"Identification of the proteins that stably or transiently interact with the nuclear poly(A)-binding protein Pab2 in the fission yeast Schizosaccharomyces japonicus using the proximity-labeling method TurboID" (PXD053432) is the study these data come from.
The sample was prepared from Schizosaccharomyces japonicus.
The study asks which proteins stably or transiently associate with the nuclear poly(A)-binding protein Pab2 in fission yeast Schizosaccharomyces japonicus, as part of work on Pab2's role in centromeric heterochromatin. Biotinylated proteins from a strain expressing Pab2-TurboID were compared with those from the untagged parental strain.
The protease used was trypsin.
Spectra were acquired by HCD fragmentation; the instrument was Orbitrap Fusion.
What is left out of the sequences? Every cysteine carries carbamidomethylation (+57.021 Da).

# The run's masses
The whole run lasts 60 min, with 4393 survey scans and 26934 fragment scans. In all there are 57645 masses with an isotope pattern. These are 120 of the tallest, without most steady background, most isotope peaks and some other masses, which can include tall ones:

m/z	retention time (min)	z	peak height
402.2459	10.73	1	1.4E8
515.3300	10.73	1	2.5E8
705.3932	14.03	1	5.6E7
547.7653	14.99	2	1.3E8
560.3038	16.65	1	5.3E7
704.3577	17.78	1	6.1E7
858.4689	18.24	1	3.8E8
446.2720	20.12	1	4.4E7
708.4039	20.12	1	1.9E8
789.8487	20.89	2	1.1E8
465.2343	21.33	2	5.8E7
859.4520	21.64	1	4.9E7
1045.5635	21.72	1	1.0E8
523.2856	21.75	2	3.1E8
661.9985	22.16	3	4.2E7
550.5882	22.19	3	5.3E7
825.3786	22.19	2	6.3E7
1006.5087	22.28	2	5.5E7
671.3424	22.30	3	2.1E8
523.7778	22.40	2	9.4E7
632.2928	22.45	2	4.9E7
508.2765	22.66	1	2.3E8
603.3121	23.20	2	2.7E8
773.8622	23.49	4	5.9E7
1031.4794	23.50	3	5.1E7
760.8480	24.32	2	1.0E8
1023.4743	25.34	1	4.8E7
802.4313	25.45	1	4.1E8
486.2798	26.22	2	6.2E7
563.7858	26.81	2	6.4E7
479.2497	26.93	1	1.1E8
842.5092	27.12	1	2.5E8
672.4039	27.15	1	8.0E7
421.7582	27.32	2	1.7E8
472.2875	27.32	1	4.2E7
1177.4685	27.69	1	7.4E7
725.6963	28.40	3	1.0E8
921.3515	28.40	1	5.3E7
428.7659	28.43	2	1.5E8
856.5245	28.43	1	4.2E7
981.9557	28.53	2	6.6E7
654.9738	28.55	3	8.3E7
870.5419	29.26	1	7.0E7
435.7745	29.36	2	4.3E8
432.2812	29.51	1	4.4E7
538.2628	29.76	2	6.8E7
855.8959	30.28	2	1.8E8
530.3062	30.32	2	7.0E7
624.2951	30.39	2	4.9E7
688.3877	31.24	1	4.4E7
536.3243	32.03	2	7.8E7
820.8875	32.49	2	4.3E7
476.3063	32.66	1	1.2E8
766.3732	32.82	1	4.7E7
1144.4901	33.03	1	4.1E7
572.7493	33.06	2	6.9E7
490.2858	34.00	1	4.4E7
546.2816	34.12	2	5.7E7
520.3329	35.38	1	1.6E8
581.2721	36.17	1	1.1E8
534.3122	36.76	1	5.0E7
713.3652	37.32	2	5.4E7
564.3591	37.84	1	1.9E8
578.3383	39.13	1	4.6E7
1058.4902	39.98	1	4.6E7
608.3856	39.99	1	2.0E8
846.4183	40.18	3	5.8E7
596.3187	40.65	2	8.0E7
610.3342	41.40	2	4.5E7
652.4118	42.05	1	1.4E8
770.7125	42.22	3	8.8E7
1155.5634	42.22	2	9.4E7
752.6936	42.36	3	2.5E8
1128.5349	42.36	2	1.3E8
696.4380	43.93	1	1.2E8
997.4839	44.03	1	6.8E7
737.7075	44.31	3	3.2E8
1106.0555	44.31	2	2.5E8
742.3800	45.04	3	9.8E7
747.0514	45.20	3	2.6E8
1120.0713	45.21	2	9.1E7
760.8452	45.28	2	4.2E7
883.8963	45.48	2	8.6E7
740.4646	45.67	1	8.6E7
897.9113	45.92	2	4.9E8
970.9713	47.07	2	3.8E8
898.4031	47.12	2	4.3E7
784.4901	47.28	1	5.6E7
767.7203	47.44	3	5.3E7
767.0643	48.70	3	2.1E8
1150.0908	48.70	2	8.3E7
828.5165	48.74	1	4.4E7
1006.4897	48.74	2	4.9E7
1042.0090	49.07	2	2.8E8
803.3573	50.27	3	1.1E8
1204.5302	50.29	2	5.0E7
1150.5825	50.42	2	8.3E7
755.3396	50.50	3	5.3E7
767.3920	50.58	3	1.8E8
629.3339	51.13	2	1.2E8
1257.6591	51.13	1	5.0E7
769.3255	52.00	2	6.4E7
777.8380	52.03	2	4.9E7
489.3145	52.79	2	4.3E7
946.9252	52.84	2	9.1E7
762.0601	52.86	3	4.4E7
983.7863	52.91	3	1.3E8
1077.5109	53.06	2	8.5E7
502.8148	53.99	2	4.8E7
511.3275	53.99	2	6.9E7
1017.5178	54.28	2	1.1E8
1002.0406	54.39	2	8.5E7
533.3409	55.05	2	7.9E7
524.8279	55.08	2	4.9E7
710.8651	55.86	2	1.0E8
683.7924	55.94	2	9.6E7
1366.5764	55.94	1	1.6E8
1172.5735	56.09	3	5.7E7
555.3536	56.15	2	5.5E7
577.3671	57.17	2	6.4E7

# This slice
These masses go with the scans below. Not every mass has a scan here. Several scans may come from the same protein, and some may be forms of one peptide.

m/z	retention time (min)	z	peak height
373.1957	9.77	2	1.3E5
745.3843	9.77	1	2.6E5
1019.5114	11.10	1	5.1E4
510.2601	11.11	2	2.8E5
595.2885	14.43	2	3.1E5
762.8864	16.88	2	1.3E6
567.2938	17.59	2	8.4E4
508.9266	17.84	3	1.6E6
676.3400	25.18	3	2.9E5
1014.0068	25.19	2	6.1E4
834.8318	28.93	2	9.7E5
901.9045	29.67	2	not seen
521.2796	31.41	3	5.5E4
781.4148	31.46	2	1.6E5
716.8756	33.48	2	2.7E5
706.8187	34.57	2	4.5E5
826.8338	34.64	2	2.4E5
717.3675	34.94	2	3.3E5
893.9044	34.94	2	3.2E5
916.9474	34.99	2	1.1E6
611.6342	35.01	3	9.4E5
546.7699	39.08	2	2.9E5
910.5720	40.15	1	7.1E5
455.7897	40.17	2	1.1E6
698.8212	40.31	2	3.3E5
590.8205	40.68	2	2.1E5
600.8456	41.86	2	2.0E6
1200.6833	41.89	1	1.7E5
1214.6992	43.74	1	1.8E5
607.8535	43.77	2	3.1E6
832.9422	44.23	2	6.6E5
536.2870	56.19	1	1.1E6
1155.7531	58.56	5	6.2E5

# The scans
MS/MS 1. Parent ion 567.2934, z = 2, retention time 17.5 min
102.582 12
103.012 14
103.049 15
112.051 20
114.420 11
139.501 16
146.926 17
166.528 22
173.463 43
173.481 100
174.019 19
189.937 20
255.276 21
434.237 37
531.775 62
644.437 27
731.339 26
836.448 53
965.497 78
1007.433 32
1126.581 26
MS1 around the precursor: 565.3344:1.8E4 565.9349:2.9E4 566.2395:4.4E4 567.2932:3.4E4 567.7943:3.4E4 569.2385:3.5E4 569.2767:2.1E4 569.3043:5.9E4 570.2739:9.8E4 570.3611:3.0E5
Fragment assignments: y4 at 434.237; y10++ at 531.775; y8 at 836.448; y9 at 965.497
Leading candidate: APESTTLSTAR
P(correct): 0.90

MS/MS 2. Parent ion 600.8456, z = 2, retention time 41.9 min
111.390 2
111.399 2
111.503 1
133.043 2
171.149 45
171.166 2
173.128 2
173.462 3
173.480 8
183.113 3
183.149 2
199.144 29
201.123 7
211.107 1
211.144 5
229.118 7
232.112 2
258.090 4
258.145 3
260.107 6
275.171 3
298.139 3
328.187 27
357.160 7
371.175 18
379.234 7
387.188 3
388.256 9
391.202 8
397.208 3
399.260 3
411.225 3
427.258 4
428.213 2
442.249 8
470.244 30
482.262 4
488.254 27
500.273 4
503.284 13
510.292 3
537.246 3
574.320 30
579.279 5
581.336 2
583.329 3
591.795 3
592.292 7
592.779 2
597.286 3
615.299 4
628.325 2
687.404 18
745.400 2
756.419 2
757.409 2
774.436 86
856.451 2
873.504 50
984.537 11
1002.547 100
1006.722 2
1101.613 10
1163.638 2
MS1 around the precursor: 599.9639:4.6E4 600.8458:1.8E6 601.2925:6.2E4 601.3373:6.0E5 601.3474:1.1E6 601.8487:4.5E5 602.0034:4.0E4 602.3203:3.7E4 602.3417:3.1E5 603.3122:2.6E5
Fragment assignments: a2 at 171.149; int(SL-CO) at 173.128; int(SL-H2O) at 183.113; b2 at 199.144; int(SL) at 201.123; int(VE-H2O) at 211.107; int(VE) at 229.118; y2-NH3 at 258.145; y2 at 275.171; b3 at 328.187; int(SLAD) at 387.188; y3 at 388.256; a4 at 399.260; b4 at 427.258; int(ADLQ) at 428.213; y4 at 503.284; y5 at 574.320; y6 at 687.404; y7-H2O at 756.419; y7-NH3 at 757.409; y7 at 774.436; y8 at 873.504; y9-H2O at 984.537; y9 at 1002.547; y10 at 1101.613
Leading candidate: VVEVSLADLQK
P(correct): 0.99

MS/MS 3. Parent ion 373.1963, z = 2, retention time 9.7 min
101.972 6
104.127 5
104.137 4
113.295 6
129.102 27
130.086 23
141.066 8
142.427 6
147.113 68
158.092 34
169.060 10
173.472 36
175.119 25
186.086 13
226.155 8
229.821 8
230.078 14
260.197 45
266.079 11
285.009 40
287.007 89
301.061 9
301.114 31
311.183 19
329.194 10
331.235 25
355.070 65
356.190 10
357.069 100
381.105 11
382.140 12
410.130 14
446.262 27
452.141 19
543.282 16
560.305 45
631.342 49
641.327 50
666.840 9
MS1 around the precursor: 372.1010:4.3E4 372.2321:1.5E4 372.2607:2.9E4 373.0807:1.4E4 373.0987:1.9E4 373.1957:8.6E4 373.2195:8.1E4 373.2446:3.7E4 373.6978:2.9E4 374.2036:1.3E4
Fragment assignments: y1-H2O at 129.102; y1-NH3 at 130.086; y1 at 147.113; a2 at 158.092; b2-NH3 at 169.060; b2 at 186.086; y2 at 260.197; int(AND) at 301.114; y3 at 331.235; y4 at 446.262; y5-NH3 at 543.282; y5 at 560.305; y6 at 631.342
Leading candidate: NANDALK
P(correct): 0.99

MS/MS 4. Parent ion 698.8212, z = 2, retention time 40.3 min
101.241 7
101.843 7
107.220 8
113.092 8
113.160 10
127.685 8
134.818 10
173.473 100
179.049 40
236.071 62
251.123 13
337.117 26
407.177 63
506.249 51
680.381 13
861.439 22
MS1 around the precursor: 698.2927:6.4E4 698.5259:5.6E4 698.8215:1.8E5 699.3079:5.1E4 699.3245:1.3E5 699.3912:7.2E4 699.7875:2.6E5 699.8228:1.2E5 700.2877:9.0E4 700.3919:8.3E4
Fragment assignments: y1 at 179.049; y2 at 236.071; a2 at 251.123; y3 at 337.117; b3 at 407.177; b4 at 506.249; b7 at 861.439
Leading candidate: MFQVIQNQATGC
P(correct): 0.99

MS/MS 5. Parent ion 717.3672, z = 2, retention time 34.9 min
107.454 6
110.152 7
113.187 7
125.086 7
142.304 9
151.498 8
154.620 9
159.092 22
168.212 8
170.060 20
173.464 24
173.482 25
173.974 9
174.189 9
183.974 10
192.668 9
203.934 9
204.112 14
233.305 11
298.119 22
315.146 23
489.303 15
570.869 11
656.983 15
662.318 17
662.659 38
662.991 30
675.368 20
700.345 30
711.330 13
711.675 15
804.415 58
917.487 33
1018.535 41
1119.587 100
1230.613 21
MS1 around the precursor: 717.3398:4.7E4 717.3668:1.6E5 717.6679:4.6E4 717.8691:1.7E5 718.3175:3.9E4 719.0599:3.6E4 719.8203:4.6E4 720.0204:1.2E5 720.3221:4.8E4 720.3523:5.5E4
Fragment assignments: immonium W at 159.092; b2-NH3 at 298.119; b2 at 315.146; y4 at 489.303; y6 at 675.368; y7 at 804.415; y8 at 917.487; y9 at 1018.535; y10 at 1119.587; y11-NH3 at 1230.613
Leading candidate: WQTTIEADQTIK
P(correct): 0.99

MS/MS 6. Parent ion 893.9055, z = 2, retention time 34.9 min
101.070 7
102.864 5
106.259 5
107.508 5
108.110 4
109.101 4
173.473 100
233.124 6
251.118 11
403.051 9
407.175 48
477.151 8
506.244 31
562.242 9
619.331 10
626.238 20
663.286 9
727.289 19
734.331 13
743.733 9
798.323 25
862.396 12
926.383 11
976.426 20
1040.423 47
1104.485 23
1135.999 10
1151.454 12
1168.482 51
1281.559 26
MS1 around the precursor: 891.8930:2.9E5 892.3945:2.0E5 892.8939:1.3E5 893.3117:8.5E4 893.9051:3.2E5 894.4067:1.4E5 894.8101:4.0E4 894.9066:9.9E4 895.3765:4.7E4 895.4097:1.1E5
Compared with scan 4, this peptide measures about 390.17 Da heavier. Shared peaks include that scan's b3 and b4. Moved by the same mass: that scan's y2 to 626.238 (y5 here), y3 to 727.289 (y6 here).
Fragment assignments: immonium Q at 101.070; a2 at 251.118; b3 at 407.175; b4 at 506.244; y5-CH4SO at 562.242; b5 at 619.331; y5 at 626.238; y6-CH4SO at 663.286; y6 at 727.289; y7 at 798.323; y8 at 926.383; y9-CH4SO at 976.426; y9 at 1040.423; y10-CH4SO at 1104.485; y10-NH3 at 1151.454; y10 at 1168.482; y11 at 1281.559
Leading candidate: MFQVIQNQATGCSM[+15.9949]R
P(correct): 0.99

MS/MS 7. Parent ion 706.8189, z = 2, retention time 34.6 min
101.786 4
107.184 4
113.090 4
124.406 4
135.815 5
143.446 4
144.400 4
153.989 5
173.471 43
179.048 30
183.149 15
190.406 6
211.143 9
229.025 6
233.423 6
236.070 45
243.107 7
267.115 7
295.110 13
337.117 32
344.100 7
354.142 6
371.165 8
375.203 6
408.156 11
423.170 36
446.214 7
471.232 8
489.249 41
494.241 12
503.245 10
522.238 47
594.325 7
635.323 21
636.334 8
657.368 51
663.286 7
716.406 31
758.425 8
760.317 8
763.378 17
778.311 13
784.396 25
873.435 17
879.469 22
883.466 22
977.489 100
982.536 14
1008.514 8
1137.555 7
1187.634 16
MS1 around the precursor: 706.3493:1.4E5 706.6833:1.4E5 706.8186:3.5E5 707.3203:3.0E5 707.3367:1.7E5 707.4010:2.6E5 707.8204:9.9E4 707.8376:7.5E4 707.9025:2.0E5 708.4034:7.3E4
Against scan 4, the neutral mass is about 16.00 Da heavier. Recurring here: scan 4's y1, y2 and y3. Shifted by that mass: scan 4's b3 to 423.170, b4 to 522.238.
Fragment assignments: y1 at 179.048; y2 at 236.070; a2 at 267.115; b2 at 295.110; y3 at 337.117; int(QNQ) at 371.165; int(FQV) at 375.203; y4 at 408.156; b3 at 423.170; a4 at 494.241; b4 at 522.238; b5 at 635.323; b6 at 763.378; y7 at 778.311
Leading candidate: M[+15.9949]FQVIQNQATGC
P(correct): 0.99

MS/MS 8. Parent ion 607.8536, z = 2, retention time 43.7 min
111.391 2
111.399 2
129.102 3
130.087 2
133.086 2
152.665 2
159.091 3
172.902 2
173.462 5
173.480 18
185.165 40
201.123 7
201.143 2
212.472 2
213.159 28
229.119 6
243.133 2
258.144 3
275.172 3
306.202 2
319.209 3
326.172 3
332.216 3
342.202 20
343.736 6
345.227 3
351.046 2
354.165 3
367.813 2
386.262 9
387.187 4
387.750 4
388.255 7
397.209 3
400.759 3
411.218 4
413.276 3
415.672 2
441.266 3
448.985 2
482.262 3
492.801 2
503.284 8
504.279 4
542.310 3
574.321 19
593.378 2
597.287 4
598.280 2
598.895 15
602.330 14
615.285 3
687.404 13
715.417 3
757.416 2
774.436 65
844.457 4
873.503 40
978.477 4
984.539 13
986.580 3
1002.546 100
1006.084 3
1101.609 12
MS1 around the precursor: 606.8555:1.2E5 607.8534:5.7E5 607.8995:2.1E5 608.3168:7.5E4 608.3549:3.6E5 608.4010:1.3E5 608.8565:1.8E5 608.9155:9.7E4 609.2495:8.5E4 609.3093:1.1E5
Fragment assignments: y1-H2O at 129.102; y1-NH3 at 130.087; a2 at 185.165; int(SL) at 201.123; b2 at 213.159; int(VE) at 229.119; y2-NH3 at 258.144; y2 at 275.172; b3 at 342.202; int(SLAD) at 387.187; y3 at 388.255; a4 at 413.276; b4 at 441.266; y4 at 503.284; y10-H2O++ at 542.310; y5 at 574.321; y6 at 687.404; y7-NH3 at 757.416; y7 at 774.436; y8 at 873.503; y9-H2O at 984.539; y9 at 1002.546; y10 at 1101.609
Leading candidate: IVEVSLADLQK
P(correct): 0.99

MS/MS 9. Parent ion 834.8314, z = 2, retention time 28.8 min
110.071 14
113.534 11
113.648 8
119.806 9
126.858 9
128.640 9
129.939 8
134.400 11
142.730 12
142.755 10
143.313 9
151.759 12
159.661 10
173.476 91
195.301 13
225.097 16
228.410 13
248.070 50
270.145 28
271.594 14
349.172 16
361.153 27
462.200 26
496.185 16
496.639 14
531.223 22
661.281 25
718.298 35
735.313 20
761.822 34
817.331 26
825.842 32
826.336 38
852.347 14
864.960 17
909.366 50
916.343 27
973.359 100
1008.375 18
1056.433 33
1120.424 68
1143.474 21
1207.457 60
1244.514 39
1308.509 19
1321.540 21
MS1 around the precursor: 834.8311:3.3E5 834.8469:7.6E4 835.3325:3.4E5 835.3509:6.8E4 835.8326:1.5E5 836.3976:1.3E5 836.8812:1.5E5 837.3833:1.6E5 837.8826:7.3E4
Fragment assignments: b2 at 248.070; y3 at 349.172; b3 at 361.153; b4 at 462.200; b5-H2O at 531.223; b7-H2O at 735.313; y9-CH4SO at 909.366; y8 at 916.343; y9 at 973.359; y10-CH4SO at 1056.433; y10 at 1120.424; y11 at 1207.457; y12-CH4SO at 1244.514; y12 at 1308.509
Leading candidate: SCLTSFGGM[+15.9949]DM[+15.9949]TSDK
P(correct): 0.99

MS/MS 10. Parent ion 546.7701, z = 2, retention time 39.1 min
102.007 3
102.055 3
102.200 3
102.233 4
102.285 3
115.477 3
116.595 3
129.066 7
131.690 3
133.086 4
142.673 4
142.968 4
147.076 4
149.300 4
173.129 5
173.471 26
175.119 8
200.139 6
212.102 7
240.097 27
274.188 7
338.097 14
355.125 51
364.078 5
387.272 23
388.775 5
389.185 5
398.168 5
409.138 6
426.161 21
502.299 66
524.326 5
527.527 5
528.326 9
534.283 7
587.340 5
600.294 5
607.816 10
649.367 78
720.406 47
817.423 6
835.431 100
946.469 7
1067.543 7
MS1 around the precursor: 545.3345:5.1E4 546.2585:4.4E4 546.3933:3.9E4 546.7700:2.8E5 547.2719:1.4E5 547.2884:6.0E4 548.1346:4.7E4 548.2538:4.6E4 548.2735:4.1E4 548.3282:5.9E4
Fragment assignments: a1 at 102.055; y1 at 175.119; b2-H2O at 240.097; y2 at 274.188; b3-H2O at 355.125; y3 at 387.272; b4-H2O at 426.161; y4 at 502.299; y5 at 649.367; y6 at 720.406; y7-H2O at 817.423; y7 at 835.431; y8-NH3 at 946.469
Leading candidate: EQDAFDLVR
P(correct): 0.99

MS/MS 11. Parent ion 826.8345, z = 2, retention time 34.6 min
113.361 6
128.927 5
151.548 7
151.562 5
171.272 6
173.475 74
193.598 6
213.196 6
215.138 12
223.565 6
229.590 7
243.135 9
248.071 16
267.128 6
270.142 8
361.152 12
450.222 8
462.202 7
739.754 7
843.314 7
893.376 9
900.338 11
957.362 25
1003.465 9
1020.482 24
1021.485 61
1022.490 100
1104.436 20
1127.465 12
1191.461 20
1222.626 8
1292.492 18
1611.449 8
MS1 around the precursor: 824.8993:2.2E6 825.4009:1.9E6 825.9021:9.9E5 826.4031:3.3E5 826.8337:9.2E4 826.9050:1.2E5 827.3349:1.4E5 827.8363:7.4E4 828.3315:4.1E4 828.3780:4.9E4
Relative to scan 9, the neutral mass is about 15.99 Da lighter. Recurring here: scan 9's b2, b3 and b4. Moved by the same mass: that scan's y8 to 900.338, y9 to 957.362, y10 to 1104.436, y11 to 1191.461, y12 to 1292.492.
Fragment assignments: b2 at 248.071; b3 at 361.152; y4 at 450.222; b4 at 462.202; y7 at 843.314; y8 at 900.338; y9 at 957.362; y10 at 1104.436; y11-CH4SO at 1127.465; y11 at 1191.461; y12 at 1292.492
Leading candidate: SCLTSFGGMDM[+15.9949]TSDK
P(correct): 0.55
Close rivals: SCLTSFGGM[+15.9949]DMTSDK [0.40]

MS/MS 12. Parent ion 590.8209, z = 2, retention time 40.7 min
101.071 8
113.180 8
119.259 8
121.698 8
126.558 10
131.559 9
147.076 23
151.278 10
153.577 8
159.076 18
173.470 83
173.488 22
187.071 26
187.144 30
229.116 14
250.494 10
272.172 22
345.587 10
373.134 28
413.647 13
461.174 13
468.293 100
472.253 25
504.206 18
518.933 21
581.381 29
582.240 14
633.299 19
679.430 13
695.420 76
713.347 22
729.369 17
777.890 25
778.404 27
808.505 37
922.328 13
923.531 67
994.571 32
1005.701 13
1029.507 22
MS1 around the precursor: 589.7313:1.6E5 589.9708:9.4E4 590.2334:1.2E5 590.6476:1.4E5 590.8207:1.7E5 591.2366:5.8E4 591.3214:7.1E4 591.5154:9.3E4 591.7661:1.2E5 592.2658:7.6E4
Fragment assignments: a2 at 159.076; b2 at 187.071; int(DL) at 229.116; y2 at 272.172; b4 at 373.134; y4 at 468.293; y5 at 581.381; y6 at 695.420; b7 at 713.347; y7 at 808.505; y8 at 923.531; y9 at 994.571
Leading candidate: DAADLNLPVPR
P(correct): 0.99

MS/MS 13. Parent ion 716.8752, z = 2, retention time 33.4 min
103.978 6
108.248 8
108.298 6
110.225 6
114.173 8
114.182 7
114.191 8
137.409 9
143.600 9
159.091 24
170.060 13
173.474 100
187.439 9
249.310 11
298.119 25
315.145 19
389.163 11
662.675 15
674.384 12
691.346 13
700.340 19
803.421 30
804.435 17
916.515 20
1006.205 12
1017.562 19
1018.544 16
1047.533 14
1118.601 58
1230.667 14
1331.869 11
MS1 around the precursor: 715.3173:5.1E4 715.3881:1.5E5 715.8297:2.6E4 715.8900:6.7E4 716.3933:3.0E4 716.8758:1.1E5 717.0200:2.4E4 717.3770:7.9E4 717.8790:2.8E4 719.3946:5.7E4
Fragment assignments: immonium W at 159.091; b2-NH3 at 298.119; b2 at 315.145; y6 at 674.384; y7 at 803.421; y8 at 916.515; y9 at 1017.562; y10 at 1118.601
Leading candidate: WQTTIEANQTIK
P(correct): 0.90

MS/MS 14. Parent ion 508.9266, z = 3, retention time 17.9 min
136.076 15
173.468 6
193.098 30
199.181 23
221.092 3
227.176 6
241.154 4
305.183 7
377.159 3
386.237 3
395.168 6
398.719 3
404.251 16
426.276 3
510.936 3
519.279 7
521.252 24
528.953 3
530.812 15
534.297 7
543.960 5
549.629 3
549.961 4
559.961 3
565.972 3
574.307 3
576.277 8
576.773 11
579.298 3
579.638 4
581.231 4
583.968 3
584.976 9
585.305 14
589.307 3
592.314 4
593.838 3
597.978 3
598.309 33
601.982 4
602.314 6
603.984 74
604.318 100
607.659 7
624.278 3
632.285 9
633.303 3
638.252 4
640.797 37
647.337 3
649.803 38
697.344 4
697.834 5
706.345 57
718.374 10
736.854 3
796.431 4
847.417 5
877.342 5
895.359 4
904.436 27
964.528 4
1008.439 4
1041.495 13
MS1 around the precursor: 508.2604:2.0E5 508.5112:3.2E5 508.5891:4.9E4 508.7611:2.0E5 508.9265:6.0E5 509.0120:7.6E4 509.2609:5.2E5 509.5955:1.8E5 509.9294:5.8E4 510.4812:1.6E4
Fragment assignments: a2 at 199.181; b2 at 227.176; y3 at 305.183; int(EQH-H2O) at 377.159; y4-H2O at 386.237; int(EQH) at 395.168; y4 at 404.251; y5 at 519.279; y10++ at 521.252; y11-H2O++ at 576.277; y11-NH3++ at 576.773; y12-H2O++ at 640.797; y6 at 647.337; y12++ at 649.803; y13-H2O++ at 697.344; y13-NH3++ at 697.834; y13++ at 706.345; y7 at 718.374; y8 at 847.417; y9 at 904.436; y10 at 1041.495
Leading candidate: LLEQHGEAQDVGTK
P(correct): 0.50
Close rivals: ILEQHGEAQDVGTK [0.50]

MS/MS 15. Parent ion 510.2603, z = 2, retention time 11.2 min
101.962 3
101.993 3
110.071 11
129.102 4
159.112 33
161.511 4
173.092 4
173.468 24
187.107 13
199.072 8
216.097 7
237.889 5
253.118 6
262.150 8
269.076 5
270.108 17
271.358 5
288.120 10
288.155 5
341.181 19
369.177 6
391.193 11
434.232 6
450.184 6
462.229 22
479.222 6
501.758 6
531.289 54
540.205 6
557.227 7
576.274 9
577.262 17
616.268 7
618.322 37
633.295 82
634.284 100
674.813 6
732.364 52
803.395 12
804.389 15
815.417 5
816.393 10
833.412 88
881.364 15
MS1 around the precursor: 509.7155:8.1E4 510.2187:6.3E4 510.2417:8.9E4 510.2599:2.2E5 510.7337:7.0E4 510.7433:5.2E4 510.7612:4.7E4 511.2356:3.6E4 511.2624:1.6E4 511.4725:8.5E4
Fragment assignments: a2 at 159.112; b2 at 187.107; b3 at 288.155; y4 at 434.232; y5 at 531.289; y6 at 618.322; y7 at 732.364; y8-NH3 at 816.393; y8 at 833.412
Leading candidate: SVTNSPASTR
P(correct): 0.99

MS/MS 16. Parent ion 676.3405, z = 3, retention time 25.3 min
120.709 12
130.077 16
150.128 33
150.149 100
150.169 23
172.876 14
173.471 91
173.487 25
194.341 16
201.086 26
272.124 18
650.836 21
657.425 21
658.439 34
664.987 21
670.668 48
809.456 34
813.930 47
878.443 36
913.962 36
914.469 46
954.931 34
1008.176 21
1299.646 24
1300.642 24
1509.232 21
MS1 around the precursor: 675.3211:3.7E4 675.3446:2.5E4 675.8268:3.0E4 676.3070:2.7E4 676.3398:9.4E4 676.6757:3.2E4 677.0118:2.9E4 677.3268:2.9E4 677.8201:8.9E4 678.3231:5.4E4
Fragment assignments: b2 at 201.086; b3 at 272.124; p-NH3+++ at 670.668; y7 at 809.456; y15++ at 813.930; y16++ at 878.443; y17++ at 913.962; y17++ M+1 at 914.469; y11 at 1299.646; y11 M+1 at 1300.642
Leading candidate: AEAEAAGKPYETPVTLHDK
P(correct): 0.90

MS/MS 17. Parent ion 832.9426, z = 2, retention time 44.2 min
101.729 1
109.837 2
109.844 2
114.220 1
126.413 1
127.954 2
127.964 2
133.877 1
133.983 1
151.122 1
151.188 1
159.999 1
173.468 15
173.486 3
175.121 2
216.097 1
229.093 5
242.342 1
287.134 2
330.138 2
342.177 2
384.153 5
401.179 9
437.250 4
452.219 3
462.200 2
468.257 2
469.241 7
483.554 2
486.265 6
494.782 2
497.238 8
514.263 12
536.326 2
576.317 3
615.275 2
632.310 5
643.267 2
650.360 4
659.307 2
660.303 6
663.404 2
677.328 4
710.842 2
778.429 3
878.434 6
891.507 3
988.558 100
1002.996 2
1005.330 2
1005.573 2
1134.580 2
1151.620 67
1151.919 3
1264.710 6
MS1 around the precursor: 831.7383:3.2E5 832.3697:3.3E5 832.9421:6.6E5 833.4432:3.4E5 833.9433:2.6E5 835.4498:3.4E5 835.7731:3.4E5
Fragment assignments: y1 at 175.121; int(TN) at 216.097; int(NN) at 229.093; b3 at 287.134; int(NNI) at 342.177; b4-NH3 at 384.153; b4 at 401.179; y3 at 437.250; y8-NH3++ at 486.265; y8++ at 494.782; b5-NH3 at 497.238; b5 at 514.263; y4 at 536.326; y9++ at 576.317; y5 at 650.360; b6-H2O at 659.307; b6-NH3 at 660.303; b6 at 677.328; y6 at 778.429; y7 at 891.507; y8 at 988.558; y9-NH3 at 1134.580; y9 at 1151.620; y10 at 1264.710
Leading candidate: ATNNIYPLQNVYVR
P(correct): 0.99

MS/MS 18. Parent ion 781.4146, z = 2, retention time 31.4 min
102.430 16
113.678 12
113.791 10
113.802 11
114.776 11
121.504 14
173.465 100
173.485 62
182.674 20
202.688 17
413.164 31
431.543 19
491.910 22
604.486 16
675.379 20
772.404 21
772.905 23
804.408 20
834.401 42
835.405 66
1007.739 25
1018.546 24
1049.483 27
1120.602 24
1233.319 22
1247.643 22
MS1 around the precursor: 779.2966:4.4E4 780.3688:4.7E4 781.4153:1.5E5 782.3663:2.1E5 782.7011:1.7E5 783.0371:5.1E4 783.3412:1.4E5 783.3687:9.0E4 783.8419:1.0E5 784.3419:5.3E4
Compared with scan 5, this peptide measures about 128.09 Da heavier. The peaks in common include scan 5's y6, y7 and y9.
Fragment assignments: y6 at 675.379; p-H2O++ at 772.404; p-NH3++ at 772.905; y7 at 804.408; y9 at 1018.546; y11 at 1247.643
Leading candidate: KWQTTIEADQTIK
P(correct): 0.90

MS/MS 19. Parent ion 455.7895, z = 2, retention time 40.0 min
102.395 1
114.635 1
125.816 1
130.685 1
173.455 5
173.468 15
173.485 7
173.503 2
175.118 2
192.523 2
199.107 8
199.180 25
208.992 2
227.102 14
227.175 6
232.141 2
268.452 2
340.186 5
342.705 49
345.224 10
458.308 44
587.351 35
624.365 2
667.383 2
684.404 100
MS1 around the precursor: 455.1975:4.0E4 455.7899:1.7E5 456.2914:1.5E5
Fragment assignments: y1 at 175.118; int(PE-CO) at 199.107; a2 at 199.180; int(PE) at 227.102; b2 at 227.175; y2 at 232.141; int(IPE) at 340.186; y6++ at 342.705; y3 at 345.224; y4 at 458.308; y5 at 587.351; y6-NH3 at 667.383; y6 at 684.404
Leading candidate: LIPEIIGR
P(correct): 0.99

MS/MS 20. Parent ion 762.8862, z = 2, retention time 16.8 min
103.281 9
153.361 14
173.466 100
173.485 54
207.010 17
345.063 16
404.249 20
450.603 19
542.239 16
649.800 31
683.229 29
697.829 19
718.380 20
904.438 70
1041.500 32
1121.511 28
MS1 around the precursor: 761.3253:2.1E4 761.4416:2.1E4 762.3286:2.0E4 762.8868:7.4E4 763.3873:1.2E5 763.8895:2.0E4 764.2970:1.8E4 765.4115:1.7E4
Fragment assignments: y4 at 404.249; y12++ at 649.800; y13-NH3++ at 697.829; y7 at 718.380; y9 at 904.438; y10 at 1041.500; b10 at 1121.511
Leading candidate: LLEQHGEAQDVGTK
P(correct): 0.45
Close rivals: ILEQHGEAQDVGTK [0.45]

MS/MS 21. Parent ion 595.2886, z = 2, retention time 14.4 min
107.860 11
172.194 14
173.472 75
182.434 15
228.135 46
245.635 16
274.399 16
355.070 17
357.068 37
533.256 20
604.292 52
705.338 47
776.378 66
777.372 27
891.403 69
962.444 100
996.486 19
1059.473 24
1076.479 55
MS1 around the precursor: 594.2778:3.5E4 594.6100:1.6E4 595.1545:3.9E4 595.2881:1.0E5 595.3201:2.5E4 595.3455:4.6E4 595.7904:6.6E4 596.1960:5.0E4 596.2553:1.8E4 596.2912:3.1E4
Fragment assignments: b2 at 228.135; y4 at 533.256; y5 at 604.292; y6 at 705.338; y7 at 776.378; y8 at 891.403; y9 at 962.444; y10 at 1076.479
Leading candidate: INADATAEQEK
P(correct): 0.99

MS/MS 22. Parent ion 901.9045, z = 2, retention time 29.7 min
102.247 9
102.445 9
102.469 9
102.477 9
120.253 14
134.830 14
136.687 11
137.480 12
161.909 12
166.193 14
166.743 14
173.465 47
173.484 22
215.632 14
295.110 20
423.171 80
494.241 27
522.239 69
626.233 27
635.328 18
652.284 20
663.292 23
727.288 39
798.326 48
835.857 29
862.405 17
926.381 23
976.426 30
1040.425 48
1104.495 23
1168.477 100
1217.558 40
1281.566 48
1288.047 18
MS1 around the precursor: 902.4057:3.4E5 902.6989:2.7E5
Compared with scan 6, this peptide measures about 16.00 Da heavier. Shared peaks include that scan's y5, y6, y7, y8, y9, y10 and y11. Moved by the same mass: that scan's b3 to 423.171, b4 to 522.239, b5 to 635.328.
Fragment assignments: b2 at 295.110; b3 at 423.171; a4 at 494.241; b4 at 522.239; y5 at 626.233; b5 at 635.328; y6-CH4SO at 663.292; y6 at 727.288; y7 at 798.326; y8 at 926.381; y9-CH4SO at 976.426; y9 at 1040.425; y10 at 1168.477; b11-NH3 at 1217.558; y11 at 1281.566
Leading candidate: M[+15.9949]FQVIQNQATGCSM[+15.9949]R
P(correct): 0.99

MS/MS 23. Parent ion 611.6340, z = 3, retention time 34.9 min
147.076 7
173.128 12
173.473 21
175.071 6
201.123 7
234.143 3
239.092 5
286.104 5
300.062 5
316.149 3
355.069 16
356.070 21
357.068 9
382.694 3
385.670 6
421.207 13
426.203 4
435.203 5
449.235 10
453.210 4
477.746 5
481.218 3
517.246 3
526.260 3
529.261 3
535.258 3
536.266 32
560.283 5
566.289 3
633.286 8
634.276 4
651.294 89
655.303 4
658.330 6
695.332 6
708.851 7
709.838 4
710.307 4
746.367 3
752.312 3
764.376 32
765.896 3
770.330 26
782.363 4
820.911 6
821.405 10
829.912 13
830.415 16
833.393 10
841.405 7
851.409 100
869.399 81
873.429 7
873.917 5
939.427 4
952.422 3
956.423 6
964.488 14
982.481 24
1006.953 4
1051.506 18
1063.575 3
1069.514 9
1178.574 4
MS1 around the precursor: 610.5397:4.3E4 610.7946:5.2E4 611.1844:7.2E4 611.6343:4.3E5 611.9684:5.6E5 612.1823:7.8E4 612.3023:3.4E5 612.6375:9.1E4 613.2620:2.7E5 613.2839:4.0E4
Fragment assignments: a2 at 147.076; int(IS-CO) at 173.128; b2 at 175.071; int(IS) at 201.123; y2 at 234.143; b3-H2O at 286.104; int(SLD) at 316.149; y7++ at 382.694; b7++ at 385.670; y8++ at 426.203; b8++ at 435.203; y4 at 449.235; int(THDV) at 453.210; b10-H2O++ at 526.260; b10++ at 535.258; y5 at 536.266; y6-H2O at 633.286; y6 at 651.294; b6 at 655.303; y12++ at 658.330; y13++ at 708.851; y7-H2O at 746.367; b7-H2O at 752.312; y7 at 764.376; b7 at 770.330; y15-H2O++ at 820.911; y15-NH3++ at 821.405; y15++ at 829.912; y15++ M+1 at 830.415; y8-H2O at 833.393; a8 at 841.405; y8 at 851.409; b8 at 869.399; y16++ at 873.429; y9 at 964.488; b9 at 982.481; b10-H2O at 1051.506; b10 at 1069.514
Leading candidate: SSELTHDVISLDSSQSK
P(correct): 0.99

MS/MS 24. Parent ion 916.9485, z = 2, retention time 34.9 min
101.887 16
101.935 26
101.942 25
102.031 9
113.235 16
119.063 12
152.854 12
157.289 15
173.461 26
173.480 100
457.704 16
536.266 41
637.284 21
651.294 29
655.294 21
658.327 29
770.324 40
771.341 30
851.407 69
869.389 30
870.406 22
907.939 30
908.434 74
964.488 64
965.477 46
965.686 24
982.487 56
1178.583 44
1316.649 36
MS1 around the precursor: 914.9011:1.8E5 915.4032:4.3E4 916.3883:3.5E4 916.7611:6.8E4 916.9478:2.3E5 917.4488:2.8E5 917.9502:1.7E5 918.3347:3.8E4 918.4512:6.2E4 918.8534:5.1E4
Same neutral mass as scan 23, at another charge and at about the same time. Recurring here: that scan's b7, b8, b9, y5, y6, y8, y9 and y12++.
Fragment assignments: y5 at 536.266; b6-H2O at 637.284; y6 at 651.294; b6 at 655.294; y12++ at 658.327; b7 at 770.324; y8 at 851.407; b8 at 869.389; p-H2O++ at 907.939; p-NH3++ at 908.434; y9 at 964.488; b9 at 982.487; y11 at 1178.583
Leading candidate: SSELTHDVISLDSSQSK
P(correct): 0.90

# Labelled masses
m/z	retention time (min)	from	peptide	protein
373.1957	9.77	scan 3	NANDALK	rps1
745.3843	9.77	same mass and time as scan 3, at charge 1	NANDALK	rps1
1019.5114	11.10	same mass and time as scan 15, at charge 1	SVTNSPASTR	mpp6
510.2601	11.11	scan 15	SVTNSPASTR	mpp6
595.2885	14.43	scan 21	INADATAEQEK	msr1
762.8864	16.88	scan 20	LLEQHGEAQDVGTK (I or L uncertain)	rps1
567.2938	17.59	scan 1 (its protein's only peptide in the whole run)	APESTTLSTAR	pdx3 (rests on one peptide)
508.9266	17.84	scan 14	LLEQHGEAQDVGTK (I or L uncertain)	rps1
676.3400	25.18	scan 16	AEAEAAGKPYETPVTLHDK	msr1
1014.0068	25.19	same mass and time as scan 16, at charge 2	AEAEAAGKPYETPVTLHDK	msr1
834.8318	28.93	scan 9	SCLTSFGGM[+15.9949]DM[+15.9949]TSDK	a variant or close relative of rps1
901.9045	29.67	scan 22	M[+15.9949]FQVIQNQATGCSM[+15.9949]R	rps1
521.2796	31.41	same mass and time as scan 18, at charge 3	KWQTTIEADQTIK	rps1
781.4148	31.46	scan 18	KWQTTIEADQTIK	rps1
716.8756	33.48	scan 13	WQTTIEANQTIK	a variant or close relative of rps1
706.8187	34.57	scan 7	M[+15.9949]FQVIQNQATGC	rps1
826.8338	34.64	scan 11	SCLTSFGGMDM[+15.9949]TSDK (site uncertain)	a variant or close relative of rps1
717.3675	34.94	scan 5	WQTTIEADQTIK	rps1
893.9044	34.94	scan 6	MFQVIQNQATGCSM[+15.9949]R	rps1
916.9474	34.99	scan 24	SSELTHDVISLDSSQSK	mpp6
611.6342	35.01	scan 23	SSELTHDVISLDSSQSK	mpp6
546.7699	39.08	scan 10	EQDAFDLVR	msr1
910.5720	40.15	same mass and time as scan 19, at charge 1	LIPEIIGR	rps1
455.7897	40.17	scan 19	LIPEIIGR	rps1
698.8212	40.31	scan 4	MFQVIQNQATGC	rps1
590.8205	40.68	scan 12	DAADLNLPVPR	msr1
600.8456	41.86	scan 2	VVEVSLADLQK	a variant or close relative of rps1
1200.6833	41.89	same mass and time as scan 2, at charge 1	VVEVSLADLQK	a variant or close relative of rps1
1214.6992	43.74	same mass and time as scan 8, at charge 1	IVEVSLADLQK	rps1
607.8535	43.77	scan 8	IVEVSLADLQK	rps1
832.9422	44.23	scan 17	ATNNIYPLQNVYVR	a variant or close relative of rps1
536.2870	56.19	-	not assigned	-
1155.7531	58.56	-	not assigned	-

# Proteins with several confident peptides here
- Scans 2, 3, 4, 5, 6, 7, 8, 9, 11, 13, 14, 17, 18, 19, 20 and 22: 12 peptides of Small ribosomal subunit protein eS1 (rps1, B6JWF7) or of its close relatives.
- Scans 10, 12, 16 and 21: 4 peptides of arginine--tRNA ligase (msr1, B6JW82). These scans cover residues 66-76, 225-235, 241-259 and 532-540 of its 611 residues.
- Scans 15, 23 and 24: 2 peptides of M-phase phosphoprotein 6 family protein (mpp6, B6JXW9). These scans cover residues 130-139 and 147-163 of its 175 residues.